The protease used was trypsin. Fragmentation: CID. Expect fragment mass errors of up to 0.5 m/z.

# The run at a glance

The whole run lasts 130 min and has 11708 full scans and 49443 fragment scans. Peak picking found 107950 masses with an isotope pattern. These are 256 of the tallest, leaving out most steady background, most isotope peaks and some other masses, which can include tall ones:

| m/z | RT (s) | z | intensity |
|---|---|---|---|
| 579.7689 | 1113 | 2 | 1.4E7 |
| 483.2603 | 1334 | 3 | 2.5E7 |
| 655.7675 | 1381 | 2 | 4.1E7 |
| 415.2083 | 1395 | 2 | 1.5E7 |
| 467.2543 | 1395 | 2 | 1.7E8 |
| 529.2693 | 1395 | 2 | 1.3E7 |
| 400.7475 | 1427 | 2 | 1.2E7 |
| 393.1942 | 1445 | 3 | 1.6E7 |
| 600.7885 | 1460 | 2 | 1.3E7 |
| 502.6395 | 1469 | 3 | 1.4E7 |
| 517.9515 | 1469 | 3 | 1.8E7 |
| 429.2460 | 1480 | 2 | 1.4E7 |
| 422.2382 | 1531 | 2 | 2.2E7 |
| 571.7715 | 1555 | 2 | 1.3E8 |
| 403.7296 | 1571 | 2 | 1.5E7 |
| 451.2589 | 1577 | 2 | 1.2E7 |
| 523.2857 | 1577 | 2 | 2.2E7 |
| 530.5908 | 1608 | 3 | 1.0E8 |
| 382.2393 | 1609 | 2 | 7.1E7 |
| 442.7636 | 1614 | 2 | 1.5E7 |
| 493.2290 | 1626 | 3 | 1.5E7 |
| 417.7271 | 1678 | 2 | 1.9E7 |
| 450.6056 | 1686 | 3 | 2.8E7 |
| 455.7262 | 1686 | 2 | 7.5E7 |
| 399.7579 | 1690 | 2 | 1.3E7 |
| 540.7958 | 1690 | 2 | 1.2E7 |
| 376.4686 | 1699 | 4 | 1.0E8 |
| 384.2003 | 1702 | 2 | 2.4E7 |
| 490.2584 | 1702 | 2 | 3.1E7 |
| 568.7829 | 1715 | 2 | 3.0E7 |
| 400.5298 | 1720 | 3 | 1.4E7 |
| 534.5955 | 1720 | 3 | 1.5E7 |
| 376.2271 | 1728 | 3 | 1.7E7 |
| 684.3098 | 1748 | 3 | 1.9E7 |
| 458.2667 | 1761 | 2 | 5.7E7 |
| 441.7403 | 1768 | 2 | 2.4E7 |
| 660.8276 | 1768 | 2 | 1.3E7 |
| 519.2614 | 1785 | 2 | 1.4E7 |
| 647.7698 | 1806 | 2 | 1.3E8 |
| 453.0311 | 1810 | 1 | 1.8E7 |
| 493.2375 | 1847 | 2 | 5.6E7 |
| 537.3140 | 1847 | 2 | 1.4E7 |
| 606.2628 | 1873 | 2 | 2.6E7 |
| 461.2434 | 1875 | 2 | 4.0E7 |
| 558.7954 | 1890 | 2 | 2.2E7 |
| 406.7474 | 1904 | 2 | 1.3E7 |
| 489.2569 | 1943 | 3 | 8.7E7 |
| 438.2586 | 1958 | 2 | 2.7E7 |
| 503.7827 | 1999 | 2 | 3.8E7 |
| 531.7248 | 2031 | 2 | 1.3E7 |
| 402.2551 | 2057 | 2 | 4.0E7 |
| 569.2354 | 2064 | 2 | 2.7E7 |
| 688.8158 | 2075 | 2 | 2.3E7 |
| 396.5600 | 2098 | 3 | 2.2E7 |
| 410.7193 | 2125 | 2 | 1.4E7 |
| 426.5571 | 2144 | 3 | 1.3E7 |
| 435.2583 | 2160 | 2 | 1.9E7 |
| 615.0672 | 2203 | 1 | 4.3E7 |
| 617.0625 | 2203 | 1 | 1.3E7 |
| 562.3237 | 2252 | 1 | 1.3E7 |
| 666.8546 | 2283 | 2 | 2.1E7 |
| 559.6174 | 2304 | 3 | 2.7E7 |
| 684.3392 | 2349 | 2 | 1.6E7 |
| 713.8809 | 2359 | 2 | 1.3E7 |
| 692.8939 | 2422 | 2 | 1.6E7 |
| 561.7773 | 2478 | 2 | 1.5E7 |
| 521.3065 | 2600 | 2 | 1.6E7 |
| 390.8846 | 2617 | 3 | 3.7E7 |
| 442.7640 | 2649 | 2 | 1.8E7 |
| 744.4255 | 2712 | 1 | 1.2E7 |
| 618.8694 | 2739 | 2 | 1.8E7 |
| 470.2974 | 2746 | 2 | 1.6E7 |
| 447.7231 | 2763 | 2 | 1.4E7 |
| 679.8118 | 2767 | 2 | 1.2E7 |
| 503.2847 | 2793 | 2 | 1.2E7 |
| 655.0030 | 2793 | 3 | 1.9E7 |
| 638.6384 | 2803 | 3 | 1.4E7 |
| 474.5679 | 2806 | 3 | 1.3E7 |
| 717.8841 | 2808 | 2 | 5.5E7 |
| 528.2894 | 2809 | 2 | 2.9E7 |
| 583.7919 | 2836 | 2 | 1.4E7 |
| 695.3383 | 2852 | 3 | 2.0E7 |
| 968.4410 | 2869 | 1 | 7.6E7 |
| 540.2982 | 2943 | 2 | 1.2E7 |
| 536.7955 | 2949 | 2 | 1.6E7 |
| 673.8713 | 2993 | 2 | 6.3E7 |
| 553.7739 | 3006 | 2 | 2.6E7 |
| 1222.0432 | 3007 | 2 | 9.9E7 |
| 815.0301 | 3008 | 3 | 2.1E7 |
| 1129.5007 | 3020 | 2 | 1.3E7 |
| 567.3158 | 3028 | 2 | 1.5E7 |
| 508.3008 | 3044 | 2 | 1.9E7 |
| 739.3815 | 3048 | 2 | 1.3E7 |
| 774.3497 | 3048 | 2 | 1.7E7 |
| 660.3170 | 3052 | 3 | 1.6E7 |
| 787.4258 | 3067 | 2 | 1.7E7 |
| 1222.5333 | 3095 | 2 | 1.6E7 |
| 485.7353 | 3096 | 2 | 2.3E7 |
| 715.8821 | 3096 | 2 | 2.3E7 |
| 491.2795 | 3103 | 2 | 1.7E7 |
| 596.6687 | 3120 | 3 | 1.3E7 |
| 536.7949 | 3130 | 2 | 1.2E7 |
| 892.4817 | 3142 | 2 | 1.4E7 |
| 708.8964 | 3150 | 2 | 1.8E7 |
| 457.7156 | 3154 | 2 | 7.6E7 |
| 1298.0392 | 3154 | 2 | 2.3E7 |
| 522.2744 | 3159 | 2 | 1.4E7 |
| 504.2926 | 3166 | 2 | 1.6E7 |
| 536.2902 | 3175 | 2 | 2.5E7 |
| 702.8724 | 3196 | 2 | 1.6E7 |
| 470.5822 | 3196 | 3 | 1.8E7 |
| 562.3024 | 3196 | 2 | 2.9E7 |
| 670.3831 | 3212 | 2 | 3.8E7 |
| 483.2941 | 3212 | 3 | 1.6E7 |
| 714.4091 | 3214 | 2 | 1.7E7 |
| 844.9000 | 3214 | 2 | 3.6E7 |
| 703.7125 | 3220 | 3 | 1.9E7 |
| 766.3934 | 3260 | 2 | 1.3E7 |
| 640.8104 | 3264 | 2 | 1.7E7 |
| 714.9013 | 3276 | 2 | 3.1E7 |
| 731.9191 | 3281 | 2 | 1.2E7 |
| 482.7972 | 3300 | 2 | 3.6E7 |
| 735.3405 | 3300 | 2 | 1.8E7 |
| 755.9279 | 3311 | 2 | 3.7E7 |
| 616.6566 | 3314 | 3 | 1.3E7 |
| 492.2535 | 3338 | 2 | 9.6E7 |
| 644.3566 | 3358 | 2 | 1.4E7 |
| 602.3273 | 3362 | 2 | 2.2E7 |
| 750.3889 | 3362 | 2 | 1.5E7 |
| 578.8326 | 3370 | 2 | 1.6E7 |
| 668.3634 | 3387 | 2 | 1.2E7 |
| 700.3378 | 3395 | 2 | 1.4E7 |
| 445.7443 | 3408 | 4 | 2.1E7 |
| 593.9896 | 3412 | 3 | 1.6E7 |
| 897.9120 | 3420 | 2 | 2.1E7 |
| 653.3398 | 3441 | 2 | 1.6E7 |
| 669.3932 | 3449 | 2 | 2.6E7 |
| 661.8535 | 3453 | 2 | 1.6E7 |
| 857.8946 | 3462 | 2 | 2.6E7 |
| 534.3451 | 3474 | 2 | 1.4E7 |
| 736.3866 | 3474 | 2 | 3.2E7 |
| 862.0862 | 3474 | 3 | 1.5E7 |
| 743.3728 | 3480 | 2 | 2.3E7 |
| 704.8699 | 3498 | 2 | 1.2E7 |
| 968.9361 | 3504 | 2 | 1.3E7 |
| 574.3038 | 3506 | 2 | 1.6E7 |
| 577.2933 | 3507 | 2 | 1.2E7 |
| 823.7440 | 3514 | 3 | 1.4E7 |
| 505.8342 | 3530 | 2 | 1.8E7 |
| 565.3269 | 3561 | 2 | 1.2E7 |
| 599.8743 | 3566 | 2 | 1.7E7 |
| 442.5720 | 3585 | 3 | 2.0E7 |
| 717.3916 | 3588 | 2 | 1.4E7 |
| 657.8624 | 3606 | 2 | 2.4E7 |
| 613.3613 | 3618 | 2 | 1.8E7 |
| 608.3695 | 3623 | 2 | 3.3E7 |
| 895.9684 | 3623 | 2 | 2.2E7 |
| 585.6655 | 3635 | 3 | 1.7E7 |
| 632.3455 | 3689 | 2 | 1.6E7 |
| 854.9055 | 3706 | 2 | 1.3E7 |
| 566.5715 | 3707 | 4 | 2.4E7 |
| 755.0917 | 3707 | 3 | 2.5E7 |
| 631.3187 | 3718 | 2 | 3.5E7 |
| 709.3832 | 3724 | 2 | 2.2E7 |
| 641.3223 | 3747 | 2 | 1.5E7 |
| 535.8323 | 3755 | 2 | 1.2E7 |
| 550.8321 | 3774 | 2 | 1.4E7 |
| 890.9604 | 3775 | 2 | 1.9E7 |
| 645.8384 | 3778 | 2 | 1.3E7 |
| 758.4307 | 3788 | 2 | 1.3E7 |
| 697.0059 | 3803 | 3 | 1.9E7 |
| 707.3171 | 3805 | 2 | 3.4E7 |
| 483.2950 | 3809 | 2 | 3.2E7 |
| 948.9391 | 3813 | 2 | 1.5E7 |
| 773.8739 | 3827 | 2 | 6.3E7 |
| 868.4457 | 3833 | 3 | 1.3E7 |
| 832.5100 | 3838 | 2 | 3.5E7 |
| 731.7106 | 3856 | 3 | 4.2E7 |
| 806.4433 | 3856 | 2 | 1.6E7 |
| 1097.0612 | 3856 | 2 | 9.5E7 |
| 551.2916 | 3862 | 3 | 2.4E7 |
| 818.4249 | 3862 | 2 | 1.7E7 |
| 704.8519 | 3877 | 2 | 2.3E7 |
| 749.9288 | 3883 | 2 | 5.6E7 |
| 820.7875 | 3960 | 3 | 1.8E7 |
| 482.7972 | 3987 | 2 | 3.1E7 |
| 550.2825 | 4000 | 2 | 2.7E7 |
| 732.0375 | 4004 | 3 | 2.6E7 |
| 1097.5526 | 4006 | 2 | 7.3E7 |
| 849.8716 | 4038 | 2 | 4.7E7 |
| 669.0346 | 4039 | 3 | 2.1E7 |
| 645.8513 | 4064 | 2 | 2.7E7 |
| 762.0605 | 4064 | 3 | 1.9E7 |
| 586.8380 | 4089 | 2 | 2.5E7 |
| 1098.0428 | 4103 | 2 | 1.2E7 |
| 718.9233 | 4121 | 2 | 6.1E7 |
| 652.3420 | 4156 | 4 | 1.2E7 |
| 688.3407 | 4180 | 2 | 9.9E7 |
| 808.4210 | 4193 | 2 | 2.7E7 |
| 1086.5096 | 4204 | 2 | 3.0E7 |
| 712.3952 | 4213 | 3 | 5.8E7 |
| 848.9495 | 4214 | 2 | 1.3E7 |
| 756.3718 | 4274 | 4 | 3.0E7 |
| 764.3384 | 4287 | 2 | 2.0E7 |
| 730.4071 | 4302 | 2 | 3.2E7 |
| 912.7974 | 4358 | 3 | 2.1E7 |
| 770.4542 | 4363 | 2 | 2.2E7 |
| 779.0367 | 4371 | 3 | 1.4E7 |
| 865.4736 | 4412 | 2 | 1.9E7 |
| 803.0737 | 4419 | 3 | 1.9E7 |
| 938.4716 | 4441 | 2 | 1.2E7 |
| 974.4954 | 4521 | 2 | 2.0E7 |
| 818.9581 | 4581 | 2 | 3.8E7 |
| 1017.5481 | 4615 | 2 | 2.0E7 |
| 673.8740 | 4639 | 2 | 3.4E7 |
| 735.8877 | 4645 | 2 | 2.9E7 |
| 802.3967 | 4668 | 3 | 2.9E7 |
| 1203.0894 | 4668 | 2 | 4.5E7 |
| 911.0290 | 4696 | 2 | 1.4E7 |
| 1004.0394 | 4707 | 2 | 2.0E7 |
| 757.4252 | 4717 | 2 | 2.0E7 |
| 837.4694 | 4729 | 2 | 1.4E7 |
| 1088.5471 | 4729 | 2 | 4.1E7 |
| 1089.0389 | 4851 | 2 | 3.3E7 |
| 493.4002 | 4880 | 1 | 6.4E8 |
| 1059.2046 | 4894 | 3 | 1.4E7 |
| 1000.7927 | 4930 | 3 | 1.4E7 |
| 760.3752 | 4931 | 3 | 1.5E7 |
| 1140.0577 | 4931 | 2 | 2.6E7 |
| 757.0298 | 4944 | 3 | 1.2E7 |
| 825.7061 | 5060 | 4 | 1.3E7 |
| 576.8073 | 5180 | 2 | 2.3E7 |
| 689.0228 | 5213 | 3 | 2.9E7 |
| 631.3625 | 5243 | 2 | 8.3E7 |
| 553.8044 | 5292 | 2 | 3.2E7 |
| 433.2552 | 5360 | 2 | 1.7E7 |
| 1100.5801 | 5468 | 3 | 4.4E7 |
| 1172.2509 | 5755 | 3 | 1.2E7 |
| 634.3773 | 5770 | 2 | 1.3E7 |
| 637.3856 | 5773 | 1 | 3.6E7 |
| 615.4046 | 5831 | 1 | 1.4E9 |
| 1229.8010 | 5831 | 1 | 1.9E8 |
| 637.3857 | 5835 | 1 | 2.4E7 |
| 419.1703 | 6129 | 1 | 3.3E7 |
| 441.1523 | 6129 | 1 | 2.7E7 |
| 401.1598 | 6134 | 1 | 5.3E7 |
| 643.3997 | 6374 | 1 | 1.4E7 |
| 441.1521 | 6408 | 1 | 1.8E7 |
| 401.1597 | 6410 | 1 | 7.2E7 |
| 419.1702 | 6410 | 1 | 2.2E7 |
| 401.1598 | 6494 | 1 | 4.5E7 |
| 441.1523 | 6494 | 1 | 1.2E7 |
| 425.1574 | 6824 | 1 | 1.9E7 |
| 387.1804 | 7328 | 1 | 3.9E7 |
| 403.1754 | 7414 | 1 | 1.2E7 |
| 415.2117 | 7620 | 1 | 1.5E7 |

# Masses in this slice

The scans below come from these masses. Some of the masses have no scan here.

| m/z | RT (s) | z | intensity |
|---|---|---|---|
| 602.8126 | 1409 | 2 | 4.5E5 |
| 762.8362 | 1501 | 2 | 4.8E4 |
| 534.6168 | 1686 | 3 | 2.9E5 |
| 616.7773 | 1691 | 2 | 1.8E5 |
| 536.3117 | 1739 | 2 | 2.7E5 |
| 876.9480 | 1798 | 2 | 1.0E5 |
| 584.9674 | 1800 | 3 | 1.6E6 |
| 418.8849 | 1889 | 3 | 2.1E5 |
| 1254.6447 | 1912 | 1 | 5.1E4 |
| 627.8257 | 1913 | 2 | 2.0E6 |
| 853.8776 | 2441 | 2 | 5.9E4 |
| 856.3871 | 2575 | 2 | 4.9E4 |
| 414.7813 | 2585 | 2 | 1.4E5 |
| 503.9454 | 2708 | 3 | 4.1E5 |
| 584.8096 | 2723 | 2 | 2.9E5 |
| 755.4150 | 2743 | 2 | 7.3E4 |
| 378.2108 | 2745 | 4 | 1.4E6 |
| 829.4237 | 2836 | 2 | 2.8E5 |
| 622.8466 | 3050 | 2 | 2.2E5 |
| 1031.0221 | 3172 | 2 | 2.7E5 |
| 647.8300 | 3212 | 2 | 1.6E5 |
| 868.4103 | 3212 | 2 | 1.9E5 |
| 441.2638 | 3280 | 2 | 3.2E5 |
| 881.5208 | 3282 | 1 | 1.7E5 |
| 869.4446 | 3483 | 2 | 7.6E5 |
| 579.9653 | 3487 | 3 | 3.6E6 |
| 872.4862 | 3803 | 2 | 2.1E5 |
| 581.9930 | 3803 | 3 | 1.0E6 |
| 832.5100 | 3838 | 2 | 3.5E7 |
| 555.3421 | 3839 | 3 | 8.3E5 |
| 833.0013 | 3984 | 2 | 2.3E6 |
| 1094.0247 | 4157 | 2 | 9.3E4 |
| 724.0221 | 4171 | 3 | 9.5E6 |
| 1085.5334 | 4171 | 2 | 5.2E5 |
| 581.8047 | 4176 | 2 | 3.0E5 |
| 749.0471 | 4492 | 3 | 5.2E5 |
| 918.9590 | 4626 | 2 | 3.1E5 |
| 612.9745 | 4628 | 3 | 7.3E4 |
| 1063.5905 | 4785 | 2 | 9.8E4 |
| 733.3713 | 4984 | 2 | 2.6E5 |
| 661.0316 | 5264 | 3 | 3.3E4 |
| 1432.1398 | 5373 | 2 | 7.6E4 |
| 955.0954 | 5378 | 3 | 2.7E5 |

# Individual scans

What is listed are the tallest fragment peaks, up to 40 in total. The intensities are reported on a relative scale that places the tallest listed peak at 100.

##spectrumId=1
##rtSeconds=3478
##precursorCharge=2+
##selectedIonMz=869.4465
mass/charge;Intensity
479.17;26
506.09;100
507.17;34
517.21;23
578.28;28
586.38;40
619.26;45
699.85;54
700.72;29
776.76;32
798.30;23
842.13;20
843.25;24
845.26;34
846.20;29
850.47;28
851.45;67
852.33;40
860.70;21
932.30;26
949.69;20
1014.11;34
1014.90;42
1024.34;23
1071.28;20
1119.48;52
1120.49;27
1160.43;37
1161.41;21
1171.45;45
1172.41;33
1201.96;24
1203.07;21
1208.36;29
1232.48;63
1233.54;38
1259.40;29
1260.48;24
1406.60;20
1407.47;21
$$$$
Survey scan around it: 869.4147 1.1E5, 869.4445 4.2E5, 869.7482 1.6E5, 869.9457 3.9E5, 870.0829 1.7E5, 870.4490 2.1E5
Matched peaks: 479.17: y4; 506.09: b4; 507.17: b4 13C; 578.28: y5; 619.26: b5; 845.26: b7; 932.30: b8; 1119.48: y10; 1120.49: y10 13C; 1160.43: b10; 1161.41: b10 13C; 1232.48: y11; 1233.54: y11 13C; 1259.40: b11; 1260.48: b11 13C; 1406.60: b12; 1407.47: b12 13C
Peptide call: SRFDLPESVEVFGQK (confidence 99%)

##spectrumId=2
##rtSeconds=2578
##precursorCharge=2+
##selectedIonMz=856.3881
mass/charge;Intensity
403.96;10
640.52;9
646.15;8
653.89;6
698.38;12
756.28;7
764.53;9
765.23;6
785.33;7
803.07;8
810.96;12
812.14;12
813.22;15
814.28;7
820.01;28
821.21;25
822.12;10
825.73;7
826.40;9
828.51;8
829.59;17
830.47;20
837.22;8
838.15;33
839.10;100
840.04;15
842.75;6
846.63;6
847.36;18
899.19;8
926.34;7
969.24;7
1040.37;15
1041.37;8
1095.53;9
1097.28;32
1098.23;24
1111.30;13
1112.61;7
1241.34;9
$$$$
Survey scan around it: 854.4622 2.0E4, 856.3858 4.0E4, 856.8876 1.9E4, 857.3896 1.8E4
Matched peaks: 698.38: y6; 764.53: y14^2+; 813.22: y7; 814.28: y7 13C; 847.36: prec-18^2+; 899.19: b9; 926.34: y8; 1040.37: y9; 1041.37: y9 13C; 1111.30: y10
Peptide call: AIESAEANLDSDSFDK (confidence 90%)

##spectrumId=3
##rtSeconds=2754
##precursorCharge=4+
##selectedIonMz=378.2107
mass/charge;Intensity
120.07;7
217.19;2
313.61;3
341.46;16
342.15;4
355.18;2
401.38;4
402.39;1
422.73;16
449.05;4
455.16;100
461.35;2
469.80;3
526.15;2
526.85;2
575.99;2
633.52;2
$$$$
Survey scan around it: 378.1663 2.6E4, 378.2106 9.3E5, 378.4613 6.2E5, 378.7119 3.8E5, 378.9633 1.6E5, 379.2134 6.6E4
Matched peaks: 313.61: y8^3+; 342.15: b3-18; 355.18: b6^2+; 401.38: y7^2+; 422.73: y11^3+; 455.16: y4 or y12^3+; 469.80: y8^2+; 526.15: y9^2+
Peptide call: FPDVIHAFKPNPK (confidence 99%)

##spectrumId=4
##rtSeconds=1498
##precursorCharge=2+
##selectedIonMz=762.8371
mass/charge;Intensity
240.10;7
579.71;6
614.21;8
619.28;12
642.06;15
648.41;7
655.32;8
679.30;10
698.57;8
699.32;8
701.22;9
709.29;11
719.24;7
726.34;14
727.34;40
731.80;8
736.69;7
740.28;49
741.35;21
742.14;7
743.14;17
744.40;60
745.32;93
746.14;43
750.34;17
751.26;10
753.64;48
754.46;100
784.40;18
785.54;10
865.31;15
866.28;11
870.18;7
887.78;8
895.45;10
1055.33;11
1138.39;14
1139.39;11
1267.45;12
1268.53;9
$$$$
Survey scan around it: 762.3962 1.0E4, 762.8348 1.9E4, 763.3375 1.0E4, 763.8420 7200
Matched peaks: 240.10: b2-18; 619.28: y5; 698.57: y11^2+; 750.34: y6; 751.26: y6 13C; 753.64: prec-18^2+; 865.31: y7; 1138.39: y9; 1139.39: y9 13C; 1267.45: y10; 1268.53: y10 13C
Peptide call: EKESWDMNTQEK (confidence 99%)

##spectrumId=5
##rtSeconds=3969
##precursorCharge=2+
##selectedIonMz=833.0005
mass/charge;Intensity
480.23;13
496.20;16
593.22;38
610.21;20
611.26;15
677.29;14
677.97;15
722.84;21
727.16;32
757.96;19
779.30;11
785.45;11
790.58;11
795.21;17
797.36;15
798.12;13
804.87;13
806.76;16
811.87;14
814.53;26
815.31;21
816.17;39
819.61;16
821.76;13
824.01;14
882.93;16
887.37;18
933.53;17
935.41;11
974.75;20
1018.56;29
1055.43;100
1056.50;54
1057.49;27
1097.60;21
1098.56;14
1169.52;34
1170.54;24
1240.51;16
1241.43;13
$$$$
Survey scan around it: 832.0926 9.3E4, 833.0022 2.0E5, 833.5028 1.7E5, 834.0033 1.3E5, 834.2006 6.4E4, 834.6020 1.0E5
Matched peaks: 496.20: b5; 593.22: b6-17; 610.21: b6; 677.29: y13^2+; 727.16: y14^2+; 824.01: prec-18^2+; 887.37: y8; 1055.43: y10; 1056.50: y10 13C; 1169.52: y11; 1170.54: y11 13C; 1240.51: y12; 1241.43: y12 13C
Peptide call: VLVIANPANTN(deam)ALILK (confidence 45%); or VLVIANPAN(deam)TNALILK (confidence 35%)

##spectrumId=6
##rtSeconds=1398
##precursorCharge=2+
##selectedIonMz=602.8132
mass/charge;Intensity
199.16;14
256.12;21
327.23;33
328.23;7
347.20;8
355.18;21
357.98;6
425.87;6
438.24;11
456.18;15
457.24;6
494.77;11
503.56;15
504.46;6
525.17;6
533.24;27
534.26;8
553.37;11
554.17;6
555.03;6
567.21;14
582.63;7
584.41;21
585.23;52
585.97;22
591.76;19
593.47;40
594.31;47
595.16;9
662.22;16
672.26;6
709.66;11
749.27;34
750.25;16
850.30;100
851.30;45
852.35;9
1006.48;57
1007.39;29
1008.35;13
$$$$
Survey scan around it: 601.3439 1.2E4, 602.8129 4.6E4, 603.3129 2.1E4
Matched peaks: 199.16: b2; 256.12: b3; 327.23: a4; 347.20: y3; 355.18: b4; 425.87: y8^2+; 438.24: b5-18; 456.18: b5; 457.24: b5 13C; 494.77: y10-18^2+; 503.56: y10^2+; 525.17: b6-18; 533.24: y5; 534.26: y5 13C; 553.37: y11^2+; 593.47: prec-18^2+; 662.22: y6; 672.26: b7; 749.27: y7; 750.25: y7 13C; 850.30: y8; 851.30: y8 13C; 1006.48: y10; 1007.39: y10 13C
Peptide call: VVGVTSEGETAR (confidence 99%)

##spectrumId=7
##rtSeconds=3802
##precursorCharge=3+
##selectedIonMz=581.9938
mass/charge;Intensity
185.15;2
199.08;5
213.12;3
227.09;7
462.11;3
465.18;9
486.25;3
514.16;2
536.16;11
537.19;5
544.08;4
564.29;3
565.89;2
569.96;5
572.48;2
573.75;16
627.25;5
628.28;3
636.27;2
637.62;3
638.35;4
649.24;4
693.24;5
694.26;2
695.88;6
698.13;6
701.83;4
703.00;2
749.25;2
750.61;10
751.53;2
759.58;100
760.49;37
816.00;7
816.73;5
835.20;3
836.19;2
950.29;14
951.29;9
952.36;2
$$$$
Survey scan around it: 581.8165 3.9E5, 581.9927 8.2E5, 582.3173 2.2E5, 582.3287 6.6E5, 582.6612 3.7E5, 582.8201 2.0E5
Matched peaks: 199.08: a2; 227.09: b2; 544.08: y9^2+; 636.27: y5; 701.83: y12^2+; 750.61: y13-18^2+; 759.58: y13^2+; 816.00: y14^2+
Peptide call: LLDQTSVTHLFQITK (confidence 99%)

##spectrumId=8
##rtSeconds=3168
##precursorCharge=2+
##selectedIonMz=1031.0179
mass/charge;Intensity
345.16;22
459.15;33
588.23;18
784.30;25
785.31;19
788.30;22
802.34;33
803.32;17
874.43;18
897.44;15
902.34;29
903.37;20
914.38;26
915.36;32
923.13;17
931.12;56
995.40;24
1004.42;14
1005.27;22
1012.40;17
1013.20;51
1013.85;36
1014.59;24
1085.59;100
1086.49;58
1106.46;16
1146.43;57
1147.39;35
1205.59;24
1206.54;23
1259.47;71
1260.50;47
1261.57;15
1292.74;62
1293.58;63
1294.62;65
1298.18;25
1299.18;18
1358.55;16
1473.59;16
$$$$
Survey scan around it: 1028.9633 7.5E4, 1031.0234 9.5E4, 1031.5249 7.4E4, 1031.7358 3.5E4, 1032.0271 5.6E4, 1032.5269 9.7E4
Matched peaks: 345.16: y3; 459.15: y4; 588.23: y5; 784.30: b8-18; 788.30: y7; 802.34: b8; 803.32: b8 13C; 874.43: y16^2+; 897.44: b9-18; 902.34: y8; 903.37: y8 13C; 915.36: b9; 931.12: y17^2+; 1012.40: b10-18; 1146.43: y10; 1147.39: y10 13C; 1259.47: y11; 1260.50: y11 13C; 1358.55: y12; 1473.59: b14
Peptide call: TVLTSSNVLDENSLENPTK (confidence 99%)

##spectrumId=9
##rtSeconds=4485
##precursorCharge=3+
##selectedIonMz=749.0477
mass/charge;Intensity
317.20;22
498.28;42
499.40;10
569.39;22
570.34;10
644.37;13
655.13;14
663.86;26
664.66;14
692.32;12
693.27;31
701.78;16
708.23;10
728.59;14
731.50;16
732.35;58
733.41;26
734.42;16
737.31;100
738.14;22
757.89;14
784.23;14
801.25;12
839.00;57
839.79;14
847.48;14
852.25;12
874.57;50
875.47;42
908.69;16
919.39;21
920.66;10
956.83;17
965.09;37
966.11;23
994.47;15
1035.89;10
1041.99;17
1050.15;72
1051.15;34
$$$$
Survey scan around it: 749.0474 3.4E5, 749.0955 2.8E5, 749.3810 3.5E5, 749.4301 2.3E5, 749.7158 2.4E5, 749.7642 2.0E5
Matched peaks: 317.20: y3; 644.37: y6; 663.86: b13^2+; 737.31: b14^2+; 801.25: b15^2+; 852.25: b16^2+; 908.69: b17^2+; 919.39: y8; 965.09: b18^2+; 1050.15: b20^2+
Peptide call: HQDFPGSNN(deam)GTGLFQTIIGLK (confidence 60%); or HQDFPGSN(deam)NGTGLFQTIIGLK (confidence 10%); or HQ(deam)DFPGSNNGTGLFQTIIGLK (confidence 5%)

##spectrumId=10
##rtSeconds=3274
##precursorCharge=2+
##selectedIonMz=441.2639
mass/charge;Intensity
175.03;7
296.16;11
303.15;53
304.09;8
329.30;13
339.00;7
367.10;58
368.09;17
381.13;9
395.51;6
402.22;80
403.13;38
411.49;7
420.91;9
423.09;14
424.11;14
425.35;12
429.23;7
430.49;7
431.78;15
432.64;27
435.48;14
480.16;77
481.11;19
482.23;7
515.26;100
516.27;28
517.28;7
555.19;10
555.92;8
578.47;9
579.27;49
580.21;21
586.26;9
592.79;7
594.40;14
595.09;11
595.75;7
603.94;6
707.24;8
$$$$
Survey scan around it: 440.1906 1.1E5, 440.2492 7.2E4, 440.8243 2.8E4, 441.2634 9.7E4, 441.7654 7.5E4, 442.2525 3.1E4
Matched peaks: 175.03: y1; 296.16: b3; 303.15: y2; 329.30: y6^2+; 367.10: b4; 368.09: b4 13C; 402.22: y3; 480.16: b5; 481.11: b5 13C; 515.26: y4; 516.27: y4 13C; 579.27: b6; 580.21: b6 13C; 586.26: y5; 707.24: b7
Peptide call: (pyro)-QIAALVQR (confidence 99%)

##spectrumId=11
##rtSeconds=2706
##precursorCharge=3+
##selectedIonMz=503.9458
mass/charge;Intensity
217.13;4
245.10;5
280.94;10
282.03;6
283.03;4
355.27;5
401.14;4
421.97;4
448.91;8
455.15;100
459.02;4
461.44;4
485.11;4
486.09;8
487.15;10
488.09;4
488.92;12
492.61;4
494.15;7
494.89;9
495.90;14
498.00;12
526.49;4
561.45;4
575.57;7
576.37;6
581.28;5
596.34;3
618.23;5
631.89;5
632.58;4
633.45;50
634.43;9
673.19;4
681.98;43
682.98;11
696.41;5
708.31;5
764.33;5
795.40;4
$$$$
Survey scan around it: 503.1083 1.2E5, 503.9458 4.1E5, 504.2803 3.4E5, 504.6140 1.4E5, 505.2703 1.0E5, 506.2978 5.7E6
Matched peaks: 217.13: a2; 245.10: b2; 355.27: b6^2+; 455.15: y4 or y12^3+; 498.00: prec-18^3+; 526.49: y9^2+; 633.45: y11^2+; 681.98: y12^2+
Peptide call: FPDVIHAFKPNPK (confidence 99%)

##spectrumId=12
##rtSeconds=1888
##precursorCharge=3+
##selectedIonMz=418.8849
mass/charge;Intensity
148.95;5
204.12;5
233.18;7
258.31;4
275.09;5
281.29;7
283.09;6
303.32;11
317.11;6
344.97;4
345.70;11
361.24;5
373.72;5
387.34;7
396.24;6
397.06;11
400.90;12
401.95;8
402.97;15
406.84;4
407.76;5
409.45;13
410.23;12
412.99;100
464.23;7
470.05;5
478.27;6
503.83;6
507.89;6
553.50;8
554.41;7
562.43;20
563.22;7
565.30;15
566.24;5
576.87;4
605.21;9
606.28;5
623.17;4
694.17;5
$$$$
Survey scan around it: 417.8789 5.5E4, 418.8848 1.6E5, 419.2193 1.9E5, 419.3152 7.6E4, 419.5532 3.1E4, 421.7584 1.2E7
Matched peaks: 204.12: y2; 281.29: b5^2+; 283.09: y5^2+; 317.11: y3; 345.70: b6^2+; 361.24: a3; 396.24: b7^2+; 412.99: prec-18^3+; 464.23: y4; 553.50: y10-18^2+; 562.43: y10^2+; 565.30: y5; 566.24: y5 13C
Peptide call: MKETAETFLGK (confidence 99%)

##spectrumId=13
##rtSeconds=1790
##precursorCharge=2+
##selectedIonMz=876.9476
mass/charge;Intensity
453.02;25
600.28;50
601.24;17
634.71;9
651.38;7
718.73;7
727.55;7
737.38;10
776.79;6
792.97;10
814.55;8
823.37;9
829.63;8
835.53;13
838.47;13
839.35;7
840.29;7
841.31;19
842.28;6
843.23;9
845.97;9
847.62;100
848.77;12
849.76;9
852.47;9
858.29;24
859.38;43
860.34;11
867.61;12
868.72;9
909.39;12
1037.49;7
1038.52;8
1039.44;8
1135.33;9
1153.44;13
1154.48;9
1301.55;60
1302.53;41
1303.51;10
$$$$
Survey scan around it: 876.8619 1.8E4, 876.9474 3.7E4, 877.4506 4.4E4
Matched peaks: 600.28: y5; 601.24: y5 13C; 727.55: y13^2+; 737.38: y6; 776.79: y14^2+; 838.47: y7; 839.35: y7 13C; 909.39: y8; 1038.52: y9; 1153.44: b11; 1154.48: b11 13C
Peptide call: ISVGETQEATHPNTLR (confidence 99%)

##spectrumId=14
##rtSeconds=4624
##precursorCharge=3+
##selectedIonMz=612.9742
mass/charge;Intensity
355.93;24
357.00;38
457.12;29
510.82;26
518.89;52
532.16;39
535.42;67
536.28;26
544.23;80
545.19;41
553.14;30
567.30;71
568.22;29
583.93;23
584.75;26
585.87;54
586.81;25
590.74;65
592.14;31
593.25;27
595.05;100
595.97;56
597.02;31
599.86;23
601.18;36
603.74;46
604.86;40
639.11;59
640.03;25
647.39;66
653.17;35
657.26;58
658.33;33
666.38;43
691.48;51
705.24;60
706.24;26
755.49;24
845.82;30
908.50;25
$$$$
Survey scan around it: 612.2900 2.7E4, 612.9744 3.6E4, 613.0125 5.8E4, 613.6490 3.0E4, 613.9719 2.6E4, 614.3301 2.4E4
Matched peaks: 457.12: y3; 544.23: y4; 583.93: y10-18^2+; 590.74: b11^2+; 647.39: b12^2+; 653.17: b6; 657.26: y5; 755.49: b14-18^2+; 845.82: b15^2+
Peptide call: TMAYSVIDGELISFYK (confidence 90%)

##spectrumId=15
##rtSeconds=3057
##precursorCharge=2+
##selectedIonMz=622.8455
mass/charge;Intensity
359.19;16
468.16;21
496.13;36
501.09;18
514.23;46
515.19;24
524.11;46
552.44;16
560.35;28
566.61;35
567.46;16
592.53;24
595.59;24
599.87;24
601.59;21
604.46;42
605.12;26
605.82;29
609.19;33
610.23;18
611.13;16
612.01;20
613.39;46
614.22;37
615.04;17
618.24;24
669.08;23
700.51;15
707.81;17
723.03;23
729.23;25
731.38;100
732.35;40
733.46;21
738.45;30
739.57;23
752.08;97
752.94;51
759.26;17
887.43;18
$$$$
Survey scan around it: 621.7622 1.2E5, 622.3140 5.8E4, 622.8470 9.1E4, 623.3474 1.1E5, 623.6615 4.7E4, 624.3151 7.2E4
Matched peaks: 359.19: y3; 496.13: b5-18; 514.23: b5; 618.24: y6; 731.38: y7; 732.35: y7 13C; 887.43: y9
Peptide call: EDLGVISTAAIR (confidence 90%)

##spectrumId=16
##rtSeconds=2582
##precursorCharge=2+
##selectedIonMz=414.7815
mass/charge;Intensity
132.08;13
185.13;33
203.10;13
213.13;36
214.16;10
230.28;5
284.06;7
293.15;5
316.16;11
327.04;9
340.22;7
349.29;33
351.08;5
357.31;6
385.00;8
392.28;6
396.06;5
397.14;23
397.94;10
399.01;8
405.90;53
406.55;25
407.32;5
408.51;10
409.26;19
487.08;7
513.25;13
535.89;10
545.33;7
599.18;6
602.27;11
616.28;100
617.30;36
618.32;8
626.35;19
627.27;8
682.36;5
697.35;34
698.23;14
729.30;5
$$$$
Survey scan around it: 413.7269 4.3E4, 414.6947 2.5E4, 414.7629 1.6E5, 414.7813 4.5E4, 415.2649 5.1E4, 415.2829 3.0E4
Matched peaks: 185.13: a2; 213.13: b2; 284.06: b3; 397.14: b4; 405.90: prec-18^2+; 406.55: prec-17^2+; 545.33: y5; 599.18: y6-17; 616.28: y6; 617.30: y6 13C; 682.36: b7; 729.30: y7
Peptide call: VLALTLAK (confidence 75%)

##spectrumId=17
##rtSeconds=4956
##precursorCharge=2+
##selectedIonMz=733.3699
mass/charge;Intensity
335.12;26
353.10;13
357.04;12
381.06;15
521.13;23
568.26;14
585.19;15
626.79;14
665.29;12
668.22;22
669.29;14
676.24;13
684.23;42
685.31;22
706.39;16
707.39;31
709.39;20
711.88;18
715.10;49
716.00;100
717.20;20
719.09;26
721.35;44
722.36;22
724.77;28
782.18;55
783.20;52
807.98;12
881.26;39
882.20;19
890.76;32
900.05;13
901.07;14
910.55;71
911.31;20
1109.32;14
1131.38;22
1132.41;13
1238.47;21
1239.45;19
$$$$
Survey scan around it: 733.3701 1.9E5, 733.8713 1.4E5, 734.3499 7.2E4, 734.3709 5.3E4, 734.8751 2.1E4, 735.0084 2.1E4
Matched peaks: 335.12: y3; 357.04: b3; 521.13: y4; 568.26: b5-17; 585.19: b5; 668.22: y5; 676.24: y11^2+; 684.23: b6; 685.31: b6 13C; 782.18: y6; 881.26: y7; 882.20: y7 13C; 1109.32: y9; 1131.38: b9; 1132.41: b9 13C; 1238.47: y10; 1239.45: y10 13C
Peptide call: NLEDLVNFWSTK (confidence 99%)

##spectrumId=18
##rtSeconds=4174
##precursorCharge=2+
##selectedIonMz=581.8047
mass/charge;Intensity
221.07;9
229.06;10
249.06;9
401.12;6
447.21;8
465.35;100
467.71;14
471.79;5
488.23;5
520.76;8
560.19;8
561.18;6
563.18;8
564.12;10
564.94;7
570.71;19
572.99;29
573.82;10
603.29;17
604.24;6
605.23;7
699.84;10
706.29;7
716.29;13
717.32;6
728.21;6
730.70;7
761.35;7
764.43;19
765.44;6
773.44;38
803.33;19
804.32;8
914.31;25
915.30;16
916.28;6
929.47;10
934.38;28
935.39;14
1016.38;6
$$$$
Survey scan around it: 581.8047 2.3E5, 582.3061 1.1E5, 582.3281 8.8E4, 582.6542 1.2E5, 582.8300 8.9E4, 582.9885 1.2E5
Matched peaks: 229.06: b2; 447.21: b4; 467.71: y8^2+; 488.23: y4; 560.19: b5; 572.99: prec-18^2+; 603.29: y5; 604.24: y5 13C; 716.29: y6; 717.32: y6 13C; 803.33: y7; 804.32: y7 13C; 934.38: y8; 935.39: y8 13C; 1016.38: b9
Peptide call: LDMSLDDLIK (confidence 50%); or LDMSLDDIIK (confidence 50%)

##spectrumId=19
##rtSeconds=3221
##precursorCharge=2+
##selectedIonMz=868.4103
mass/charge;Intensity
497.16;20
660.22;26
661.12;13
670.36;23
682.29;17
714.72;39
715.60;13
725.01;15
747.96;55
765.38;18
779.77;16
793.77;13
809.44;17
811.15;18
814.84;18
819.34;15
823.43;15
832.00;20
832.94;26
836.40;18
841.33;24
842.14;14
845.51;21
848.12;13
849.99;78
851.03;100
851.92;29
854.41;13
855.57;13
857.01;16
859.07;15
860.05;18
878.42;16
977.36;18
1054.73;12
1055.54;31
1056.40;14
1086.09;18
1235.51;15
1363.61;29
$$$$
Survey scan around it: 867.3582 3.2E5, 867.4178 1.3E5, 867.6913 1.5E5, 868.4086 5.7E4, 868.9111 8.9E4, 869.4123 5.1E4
Matched peaks: 497.16: y4; 660.22: y5; 661.12: y5 13C; 682.29: y12^2+; 747.96: y13^2+; 1363.61: y12
Peptide call: IQMPDGSFAEYPQPR (confidence 75%)

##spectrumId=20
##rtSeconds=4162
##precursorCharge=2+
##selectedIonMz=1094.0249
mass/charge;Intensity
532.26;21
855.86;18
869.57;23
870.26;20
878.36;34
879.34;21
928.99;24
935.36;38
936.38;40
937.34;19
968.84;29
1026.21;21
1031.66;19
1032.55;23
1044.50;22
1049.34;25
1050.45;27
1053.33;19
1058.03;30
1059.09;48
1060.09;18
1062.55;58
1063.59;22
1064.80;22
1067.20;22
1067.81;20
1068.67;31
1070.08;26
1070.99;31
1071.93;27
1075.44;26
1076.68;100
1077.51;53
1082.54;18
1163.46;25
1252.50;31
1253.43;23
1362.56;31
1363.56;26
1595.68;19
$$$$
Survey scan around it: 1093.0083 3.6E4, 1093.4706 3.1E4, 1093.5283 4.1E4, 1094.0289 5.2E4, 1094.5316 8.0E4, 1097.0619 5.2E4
Matched peaks: no assignments
Peptide call: unassigned

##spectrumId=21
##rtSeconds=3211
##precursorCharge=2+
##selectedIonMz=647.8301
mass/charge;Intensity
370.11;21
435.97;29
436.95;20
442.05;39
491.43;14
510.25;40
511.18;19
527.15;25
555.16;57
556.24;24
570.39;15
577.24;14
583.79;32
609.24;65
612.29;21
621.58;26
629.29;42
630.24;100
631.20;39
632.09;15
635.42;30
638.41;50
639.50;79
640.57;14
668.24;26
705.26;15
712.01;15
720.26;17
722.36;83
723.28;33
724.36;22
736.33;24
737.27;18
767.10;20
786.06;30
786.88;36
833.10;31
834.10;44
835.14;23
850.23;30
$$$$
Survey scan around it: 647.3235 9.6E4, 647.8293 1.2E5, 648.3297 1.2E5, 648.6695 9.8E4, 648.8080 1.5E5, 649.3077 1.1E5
Matched peaks: 442.05: b4-18; 510.25: y4; 609.24: y5; 668.24: b6-18; 705.26: y6-17; 722.36: y6; 723.28: y6 13C
Peptide call: ENTDIIVDTFK (confidence 95%)

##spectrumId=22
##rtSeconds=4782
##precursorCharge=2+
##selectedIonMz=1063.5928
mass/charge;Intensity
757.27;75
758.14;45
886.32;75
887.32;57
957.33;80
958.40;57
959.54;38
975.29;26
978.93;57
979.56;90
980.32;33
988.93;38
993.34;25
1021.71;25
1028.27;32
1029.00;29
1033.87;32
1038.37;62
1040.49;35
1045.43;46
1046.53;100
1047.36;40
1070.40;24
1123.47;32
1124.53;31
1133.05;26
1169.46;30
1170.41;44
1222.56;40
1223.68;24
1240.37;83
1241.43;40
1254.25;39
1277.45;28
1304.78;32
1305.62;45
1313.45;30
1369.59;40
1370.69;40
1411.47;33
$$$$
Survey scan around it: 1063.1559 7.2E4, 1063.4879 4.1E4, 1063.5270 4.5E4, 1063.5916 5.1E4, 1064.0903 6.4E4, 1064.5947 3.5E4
Matched peaks: 757.27: y7; 758.14: y7 13C; 886.32: y8 or b9; 957.33: y9 or b10; 1038.37: b11-18; 1070.40: y10; 1169.46: b12 or y11; 1369.59: b14; 1370.69: b14 13C
Peptide call: TAQVSASLQAVLAEPETLIGK (confidence 90%)

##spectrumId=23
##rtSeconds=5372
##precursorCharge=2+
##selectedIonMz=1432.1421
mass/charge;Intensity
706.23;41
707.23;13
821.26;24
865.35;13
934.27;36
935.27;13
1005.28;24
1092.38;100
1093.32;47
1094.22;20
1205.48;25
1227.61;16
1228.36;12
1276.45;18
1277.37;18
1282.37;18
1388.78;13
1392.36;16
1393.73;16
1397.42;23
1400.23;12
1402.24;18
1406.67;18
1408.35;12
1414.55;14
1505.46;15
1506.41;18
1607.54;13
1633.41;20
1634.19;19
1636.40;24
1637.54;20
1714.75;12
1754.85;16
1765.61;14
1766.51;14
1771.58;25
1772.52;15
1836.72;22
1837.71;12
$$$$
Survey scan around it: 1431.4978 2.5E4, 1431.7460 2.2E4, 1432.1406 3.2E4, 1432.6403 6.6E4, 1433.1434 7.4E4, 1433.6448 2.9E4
Matched peaks: 706.23: y7; 707.23: y7 13C; 821.26: y8; 934.27: y9; 935.27: y9 13C; 1005.28: y10; 1092.38: y11; 1093.32: y11 13C; 1205.48: y12; 1227.61: b12; 1276.45: y13; 1505.46: y15; 1506.41: y15 13C; 1636.40: y16; 1637.54: y16 13C; 1765.61: y17; 1766.51: y17 13C; 1771.58: b17; 1772.52: b17 13C; 1836.72: y18; 1837.71: y18 13C
Peptide call: GFGFVTMASEAEMNDAISALDGQTMGGR (confidence 90%)

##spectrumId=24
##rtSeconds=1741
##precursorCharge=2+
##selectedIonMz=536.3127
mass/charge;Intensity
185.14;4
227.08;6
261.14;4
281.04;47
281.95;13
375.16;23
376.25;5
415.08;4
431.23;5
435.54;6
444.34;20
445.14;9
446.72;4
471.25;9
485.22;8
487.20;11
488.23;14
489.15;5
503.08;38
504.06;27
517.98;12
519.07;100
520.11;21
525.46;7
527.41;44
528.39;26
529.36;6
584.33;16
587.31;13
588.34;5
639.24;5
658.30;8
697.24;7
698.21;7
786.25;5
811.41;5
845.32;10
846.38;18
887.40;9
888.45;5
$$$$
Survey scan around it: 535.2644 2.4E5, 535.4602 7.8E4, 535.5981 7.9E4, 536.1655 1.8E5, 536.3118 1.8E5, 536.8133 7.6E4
Matched peaks: 185.14: b2; 261.14: y2; 375.16: y3; 376.25: y3 13C; 444.34: y8^2+; 471.25: y4-17; 485.22: b5; 488.23: y4; 489.15: y4 13C; 527.41: prec-18^2+; 584.33: b6; 587.31: y5; 588.34: y5 13C; 658.30: y6; 697.24: b7; 786.25: y7; 811.41: b8; 887.40: y8; 888.45: y8 13C
Peptide call: AITQAVLNNK (confidence 99%)

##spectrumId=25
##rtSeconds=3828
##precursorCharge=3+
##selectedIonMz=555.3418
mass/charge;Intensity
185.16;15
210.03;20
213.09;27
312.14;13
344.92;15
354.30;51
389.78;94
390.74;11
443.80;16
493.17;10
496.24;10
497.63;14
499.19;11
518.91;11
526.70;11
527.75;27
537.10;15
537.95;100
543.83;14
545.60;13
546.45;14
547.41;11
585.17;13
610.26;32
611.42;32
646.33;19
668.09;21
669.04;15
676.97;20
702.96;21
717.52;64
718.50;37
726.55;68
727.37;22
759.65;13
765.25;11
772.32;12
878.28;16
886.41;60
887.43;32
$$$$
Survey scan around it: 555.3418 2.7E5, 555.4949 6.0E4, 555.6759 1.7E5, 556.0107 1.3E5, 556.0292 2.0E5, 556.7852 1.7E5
Matched peaks: 185.16: a2; 213.09: b2; 312.14: b3; 354.30: b7^2+; 389.78: b8^2+; 443.80: y8^2+; 496.24: b5; 497.63: b10^2+; 518.91: y10-18^2+; 527.75: y10^2+; 585.17: y11^2+; 610.26: b6; 646.33: b13^2+; 676.97: y13^2+; 702.96: b14^2+; 726.55: y14^2+; 759.65: b15^2+; 772.32: y7; 886.41: y8; 887.43: y8 13C
Peptide call: VLVIANPANTNALILK (confidence 90%)

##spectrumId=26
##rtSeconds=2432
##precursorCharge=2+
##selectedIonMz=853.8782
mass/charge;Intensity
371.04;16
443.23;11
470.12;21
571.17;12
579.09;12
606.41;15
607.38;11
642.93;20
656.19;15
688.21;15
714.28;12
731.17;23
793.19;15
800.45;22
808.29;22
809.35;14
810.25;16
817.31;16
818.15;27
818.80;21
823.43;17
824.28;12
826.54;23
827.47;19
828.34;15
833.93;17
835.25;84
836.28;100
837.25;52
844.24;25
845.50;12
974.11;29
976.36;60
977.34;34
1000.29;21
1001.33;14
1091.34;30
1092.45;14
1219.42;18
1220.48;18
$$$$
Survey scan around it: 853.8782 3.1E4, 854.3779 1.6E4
Matched peaks: 371.04: b4-18; 470.12: b5-18; 579.09: y5; 714.28: b7-17; 731.17: b7; 808.29: y8; 809.35: y8 13C; 810.25: b8-18; 976.36: y10; 977.34: y10 13C; 1091.34: y11; 1092.45: y11 13C; 1219.42: y12
Peptide call: EMGAVQDPASAADMASR (confidence 90%)

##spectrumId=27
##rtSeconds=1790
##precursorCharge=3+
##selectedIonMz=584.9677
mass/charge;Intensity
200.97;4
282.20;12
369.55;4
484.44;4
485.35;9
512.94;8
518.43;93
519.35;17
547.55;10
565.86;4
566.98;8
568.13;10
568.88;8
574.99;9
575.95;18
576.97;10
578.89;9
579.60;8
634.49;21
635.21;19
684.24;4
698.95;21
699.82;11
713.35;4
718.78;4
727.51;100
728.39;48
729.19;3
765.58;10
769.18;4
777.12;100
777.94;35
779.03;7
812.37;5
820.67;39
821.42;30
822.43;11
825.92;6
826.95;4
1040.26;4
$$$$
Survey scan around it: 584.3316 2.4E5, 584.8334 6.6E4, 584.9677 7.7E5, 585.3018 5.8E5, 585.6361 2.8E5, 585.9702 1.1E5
Matched peaks: 200.97: b2; 282.20: b3-18; 369.55: y6^2+; 485.35: y4-18 or y13^3+; 518.43: y14^3+; 547.55: y15^3+; 574.99: y10-18^2+; 634.49: y11^2+; 698.95: y12^2+; 727.51: y13^2+; 777.12: y14^2+; 820.67: y15^2+; 821.42: y7-17; 822.43: y7-17 13C
Peptide call: ISVGETQEATHPNTLR (confidence 99%)

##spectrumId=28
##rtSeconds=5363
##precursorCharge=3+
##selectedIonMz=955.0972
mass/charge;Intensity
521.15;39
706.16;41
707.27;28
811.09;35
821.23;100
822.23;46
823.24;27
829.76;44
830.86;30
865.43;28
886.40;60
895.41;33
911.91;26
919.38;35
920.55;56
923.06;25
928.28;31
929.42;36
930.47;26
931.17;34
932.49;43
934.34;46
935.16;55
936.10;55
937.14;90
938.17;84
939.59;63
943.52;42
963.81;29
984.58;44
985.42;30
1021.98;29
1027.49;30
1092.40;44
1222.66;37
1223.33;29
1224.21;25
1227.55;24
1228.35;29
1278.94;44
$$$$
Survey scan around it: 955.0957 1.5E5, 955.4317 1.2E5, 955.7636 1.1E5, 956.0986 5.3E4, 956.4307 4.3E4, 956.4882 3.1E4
Same neutral mass as scan 23, in a different charge state and at about the same time. Recurring here: that scan's b12, y7, y8, y9 and y11.
Matched peaks: 521.15: y5; 706.16: y7; 821.23: y8; 822.23: y8 13C; 829.76: b16^2+; 886.40: b17^2+; 919.38: y18^2+; 934.34: y9; 1021.98: b20^2+; 1092.40: y11; 1222.66: b24^2+; 1227.55: b12; 1228.35: y24^2+; 1278.94: b25-18^2+
Peptide call: GFGFVTMASEAEMNDAISALDGQTMGGR (confidence 90%)

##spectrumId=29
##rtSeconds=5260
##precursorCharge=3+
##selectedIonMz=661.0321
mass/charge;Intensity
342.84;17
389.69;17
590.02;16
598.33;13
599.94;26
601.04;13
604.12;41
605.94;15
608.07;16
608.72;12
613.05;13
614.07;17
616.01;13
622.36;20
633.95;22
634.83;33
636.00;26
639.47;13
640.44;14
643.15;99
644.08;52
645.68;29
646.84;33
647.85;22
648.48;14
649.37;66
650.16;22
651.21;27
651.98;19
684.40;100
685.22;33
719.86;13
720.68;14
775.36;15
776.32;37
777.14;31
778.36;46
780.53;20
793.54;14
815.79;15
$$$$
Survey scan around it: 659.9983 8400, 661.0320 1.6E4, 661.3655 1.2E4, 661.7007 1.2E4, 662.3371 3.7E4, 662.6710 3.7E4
Matched peaks: 342.84: y6^2+; 599.94: b13^2+; 649.37: b14^2+; 684.40: y6; 685.22: y6 13C; 719.86: y14^2+; 776.32: y15^2+
Peptide call: GDASVLAPTLMAAVPAILDR (confidence 90%)

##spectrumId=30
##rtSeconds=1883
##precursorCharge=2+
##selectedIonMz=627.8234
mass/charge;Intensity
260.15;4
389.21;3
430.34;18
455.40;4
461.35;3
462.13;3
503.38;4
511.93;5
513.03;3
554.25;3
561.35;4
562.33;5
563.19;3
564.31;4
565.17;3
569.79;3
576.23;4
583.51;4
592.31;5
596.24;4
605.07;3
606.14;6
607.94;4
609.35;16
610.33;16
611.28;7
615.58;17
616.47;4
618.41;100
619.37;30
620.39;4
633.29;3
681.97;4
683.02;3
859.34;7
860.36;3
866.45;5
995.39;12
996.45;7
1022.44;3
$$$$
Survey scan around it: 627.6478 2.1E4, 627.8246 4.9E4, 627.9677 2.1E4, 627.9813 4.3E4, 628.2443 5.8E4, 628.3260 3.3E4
Matched peaks: 260.15: b2; 389.21: b3; 561.35: b5; 562.33: y10^2+; 618.41: prec-18^2+; 866.45: y8; 995.39: y9; 996.45: y9 13C
Peptide call: MKETAETFLGK (confidence 98%)

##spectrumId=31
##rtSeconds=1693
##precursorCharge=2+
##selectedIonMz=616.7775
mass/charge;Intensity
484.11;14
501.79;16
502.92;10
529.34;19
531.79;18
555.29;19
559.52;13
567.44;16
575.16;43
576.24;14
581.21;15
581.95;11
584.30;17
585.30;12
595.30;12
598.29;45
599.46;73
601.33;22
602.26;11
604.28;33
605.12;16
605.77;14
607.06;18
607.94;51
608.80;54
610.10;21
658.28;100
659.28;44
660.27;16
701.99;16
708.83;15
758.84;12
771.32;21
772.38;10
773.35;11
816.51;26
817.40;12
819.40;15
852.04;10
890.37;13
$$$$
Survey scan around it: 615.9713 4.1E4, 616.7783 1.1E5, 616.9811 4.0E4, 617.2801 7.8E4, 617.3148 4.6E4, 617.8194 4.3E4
Matched peaks: 575.16: b5; 576.24: b5 13C; 601.33: y5; 602.26: y5 13C; 607.94: prec-18^2+; 658.28: y6; 659.28: y6 13C; 771.32: y7; 772.38: y7 13C
Peptide call: ADDC(cam)IGPEVEK (confidence 90%)

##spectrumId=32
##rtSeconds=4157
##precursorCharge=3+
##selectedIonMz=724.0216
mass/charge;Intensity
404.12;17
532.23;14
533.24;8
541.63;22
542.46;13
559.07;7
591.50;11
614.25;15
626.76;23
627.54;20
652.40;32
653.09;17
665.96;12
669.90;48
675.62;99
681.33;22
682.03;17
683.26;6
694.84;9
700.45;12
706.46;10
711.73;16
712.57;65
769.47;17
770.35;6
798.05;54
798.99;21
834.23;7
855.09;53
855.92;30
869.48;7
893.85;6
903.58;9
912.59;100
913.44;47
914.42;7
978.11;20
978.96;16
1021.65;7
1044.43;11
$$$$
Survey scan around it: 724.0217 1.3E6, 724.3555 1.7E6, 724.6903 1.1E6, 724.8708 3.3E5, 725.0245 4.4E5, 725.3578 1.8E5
Matched peaks: 532.23: y4; 559.07: b6-17; 591.50: y10^2+; 626.76: y11^2+; 652.40: y18^3+ or y5-17; 700.45: y20^3+; 711.73: y13^2+; 769.47: y14^2+; 798.05: y15^2+; 855.09: y16^2+; 903.58: y17-18^2+; 912.59: y17^2+; 978.11: y18^2+; 1021.65: y19^2+
Peptide call: AGSMDNGDGIAVGWLGHPIFR (confidence 99%)

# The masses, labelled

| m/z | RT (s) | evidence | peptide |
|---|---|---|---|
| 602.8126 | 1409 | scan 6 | VVGVTSEGETAR |
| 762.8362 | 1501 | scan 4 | EKESWDMNTQEK |
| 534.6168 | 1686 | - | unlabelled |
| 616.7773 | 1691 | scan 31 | ADDC(cam)IGPEVEK |
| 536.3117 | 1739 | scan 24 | AITQAVLNNK |
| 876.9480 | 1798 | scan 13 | ISVGETQEATHPNTLR |
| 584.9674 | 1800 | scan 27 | ISVGETQEATHPNTLR |
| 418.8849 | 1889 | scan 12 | MKETAETFLGK |
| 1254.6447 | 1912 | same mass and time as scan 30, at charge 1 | MKETAETFLGK |
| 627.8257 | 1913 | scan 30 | MKETAETFLGK |
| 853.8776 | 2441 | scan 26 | EMGAVQDPASAADMASR |
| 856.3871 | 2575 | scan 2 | AIESAEANLDSDSFDK |
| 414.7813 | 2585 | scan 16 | VLALTLAK (uncertain) |
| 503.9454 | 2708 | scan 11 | FPDVIHAFKPNPK |
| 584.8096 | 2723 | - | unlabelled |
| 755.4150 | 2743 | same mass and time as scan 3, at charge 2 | FPDVIHAFKPNPK |
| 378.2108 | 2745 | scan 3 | FPDVIHAFKPNPK |
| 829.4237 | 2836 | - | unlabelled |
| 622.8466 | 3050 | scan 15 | EDLGVISTAAIR |
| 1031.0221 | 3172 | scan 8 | TVLTSSNVLDENSLENPTK |
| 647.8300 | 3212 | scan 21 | ENTDIIVDTFK |
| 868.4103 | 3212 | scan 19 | IQMPDGSFAEYPQPR (uncertain) |
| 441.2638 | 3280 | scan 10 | (pyro)-QIAALVQR |
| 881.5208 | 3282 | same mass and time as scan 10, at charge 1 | (pyro)-QIAALVQR |
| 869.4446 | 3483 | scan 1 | SRFDLPESVEVFGQK |
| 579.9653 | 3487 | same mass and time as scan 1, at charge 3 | SRFDLPESVEVFGQK |
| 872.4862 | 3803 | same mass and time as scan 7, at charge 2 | LLDQTSVTHLFQITK |
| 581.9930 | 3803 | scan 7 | LLDQTSVTHLFQITK |
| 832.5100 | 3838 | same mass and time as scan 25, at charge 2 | VLVIANPANTNALILK |
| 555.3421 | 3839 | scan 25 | VLVIANPANTNALILK |
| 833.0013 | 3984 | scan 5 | VLVIANPANTN(deam)ALILK (only a guess) |
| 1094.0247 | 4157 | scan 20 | unlabelled |
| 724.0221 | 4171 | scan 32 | AGSMDNGDGIAVGWLGHPIFR |
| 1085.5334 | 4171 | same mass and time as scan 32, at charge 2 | AGSMDNGDGIAVGWLGHPIFR |
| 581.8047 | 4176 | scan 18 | LDMSLDDLIK (I or L uncertain) |
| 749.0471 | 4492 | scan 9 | HQDFPGSNN(deam)GTGLFQTIIGLK (uncertain) |
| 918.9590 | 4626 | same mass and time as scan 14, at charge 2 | TMAYSVIDGELISFYK |
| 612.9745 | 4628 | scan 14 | TMAYSVIDGELISFYK |
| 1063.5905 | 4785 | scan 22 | TAQVSASLQAVLAEPETLIGK |
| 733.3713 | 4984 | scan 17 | NLEDLVNFWSTK |
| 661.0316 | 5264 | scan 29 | GDASVLAPTLMAAVPAILDR |
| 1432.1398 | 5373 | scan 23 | GFGFVTMASEAEMNDAISALDGQTMGGR |
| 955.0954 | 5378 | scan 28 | GFGFVTMASEAEMNDAISALDGQTMGGR |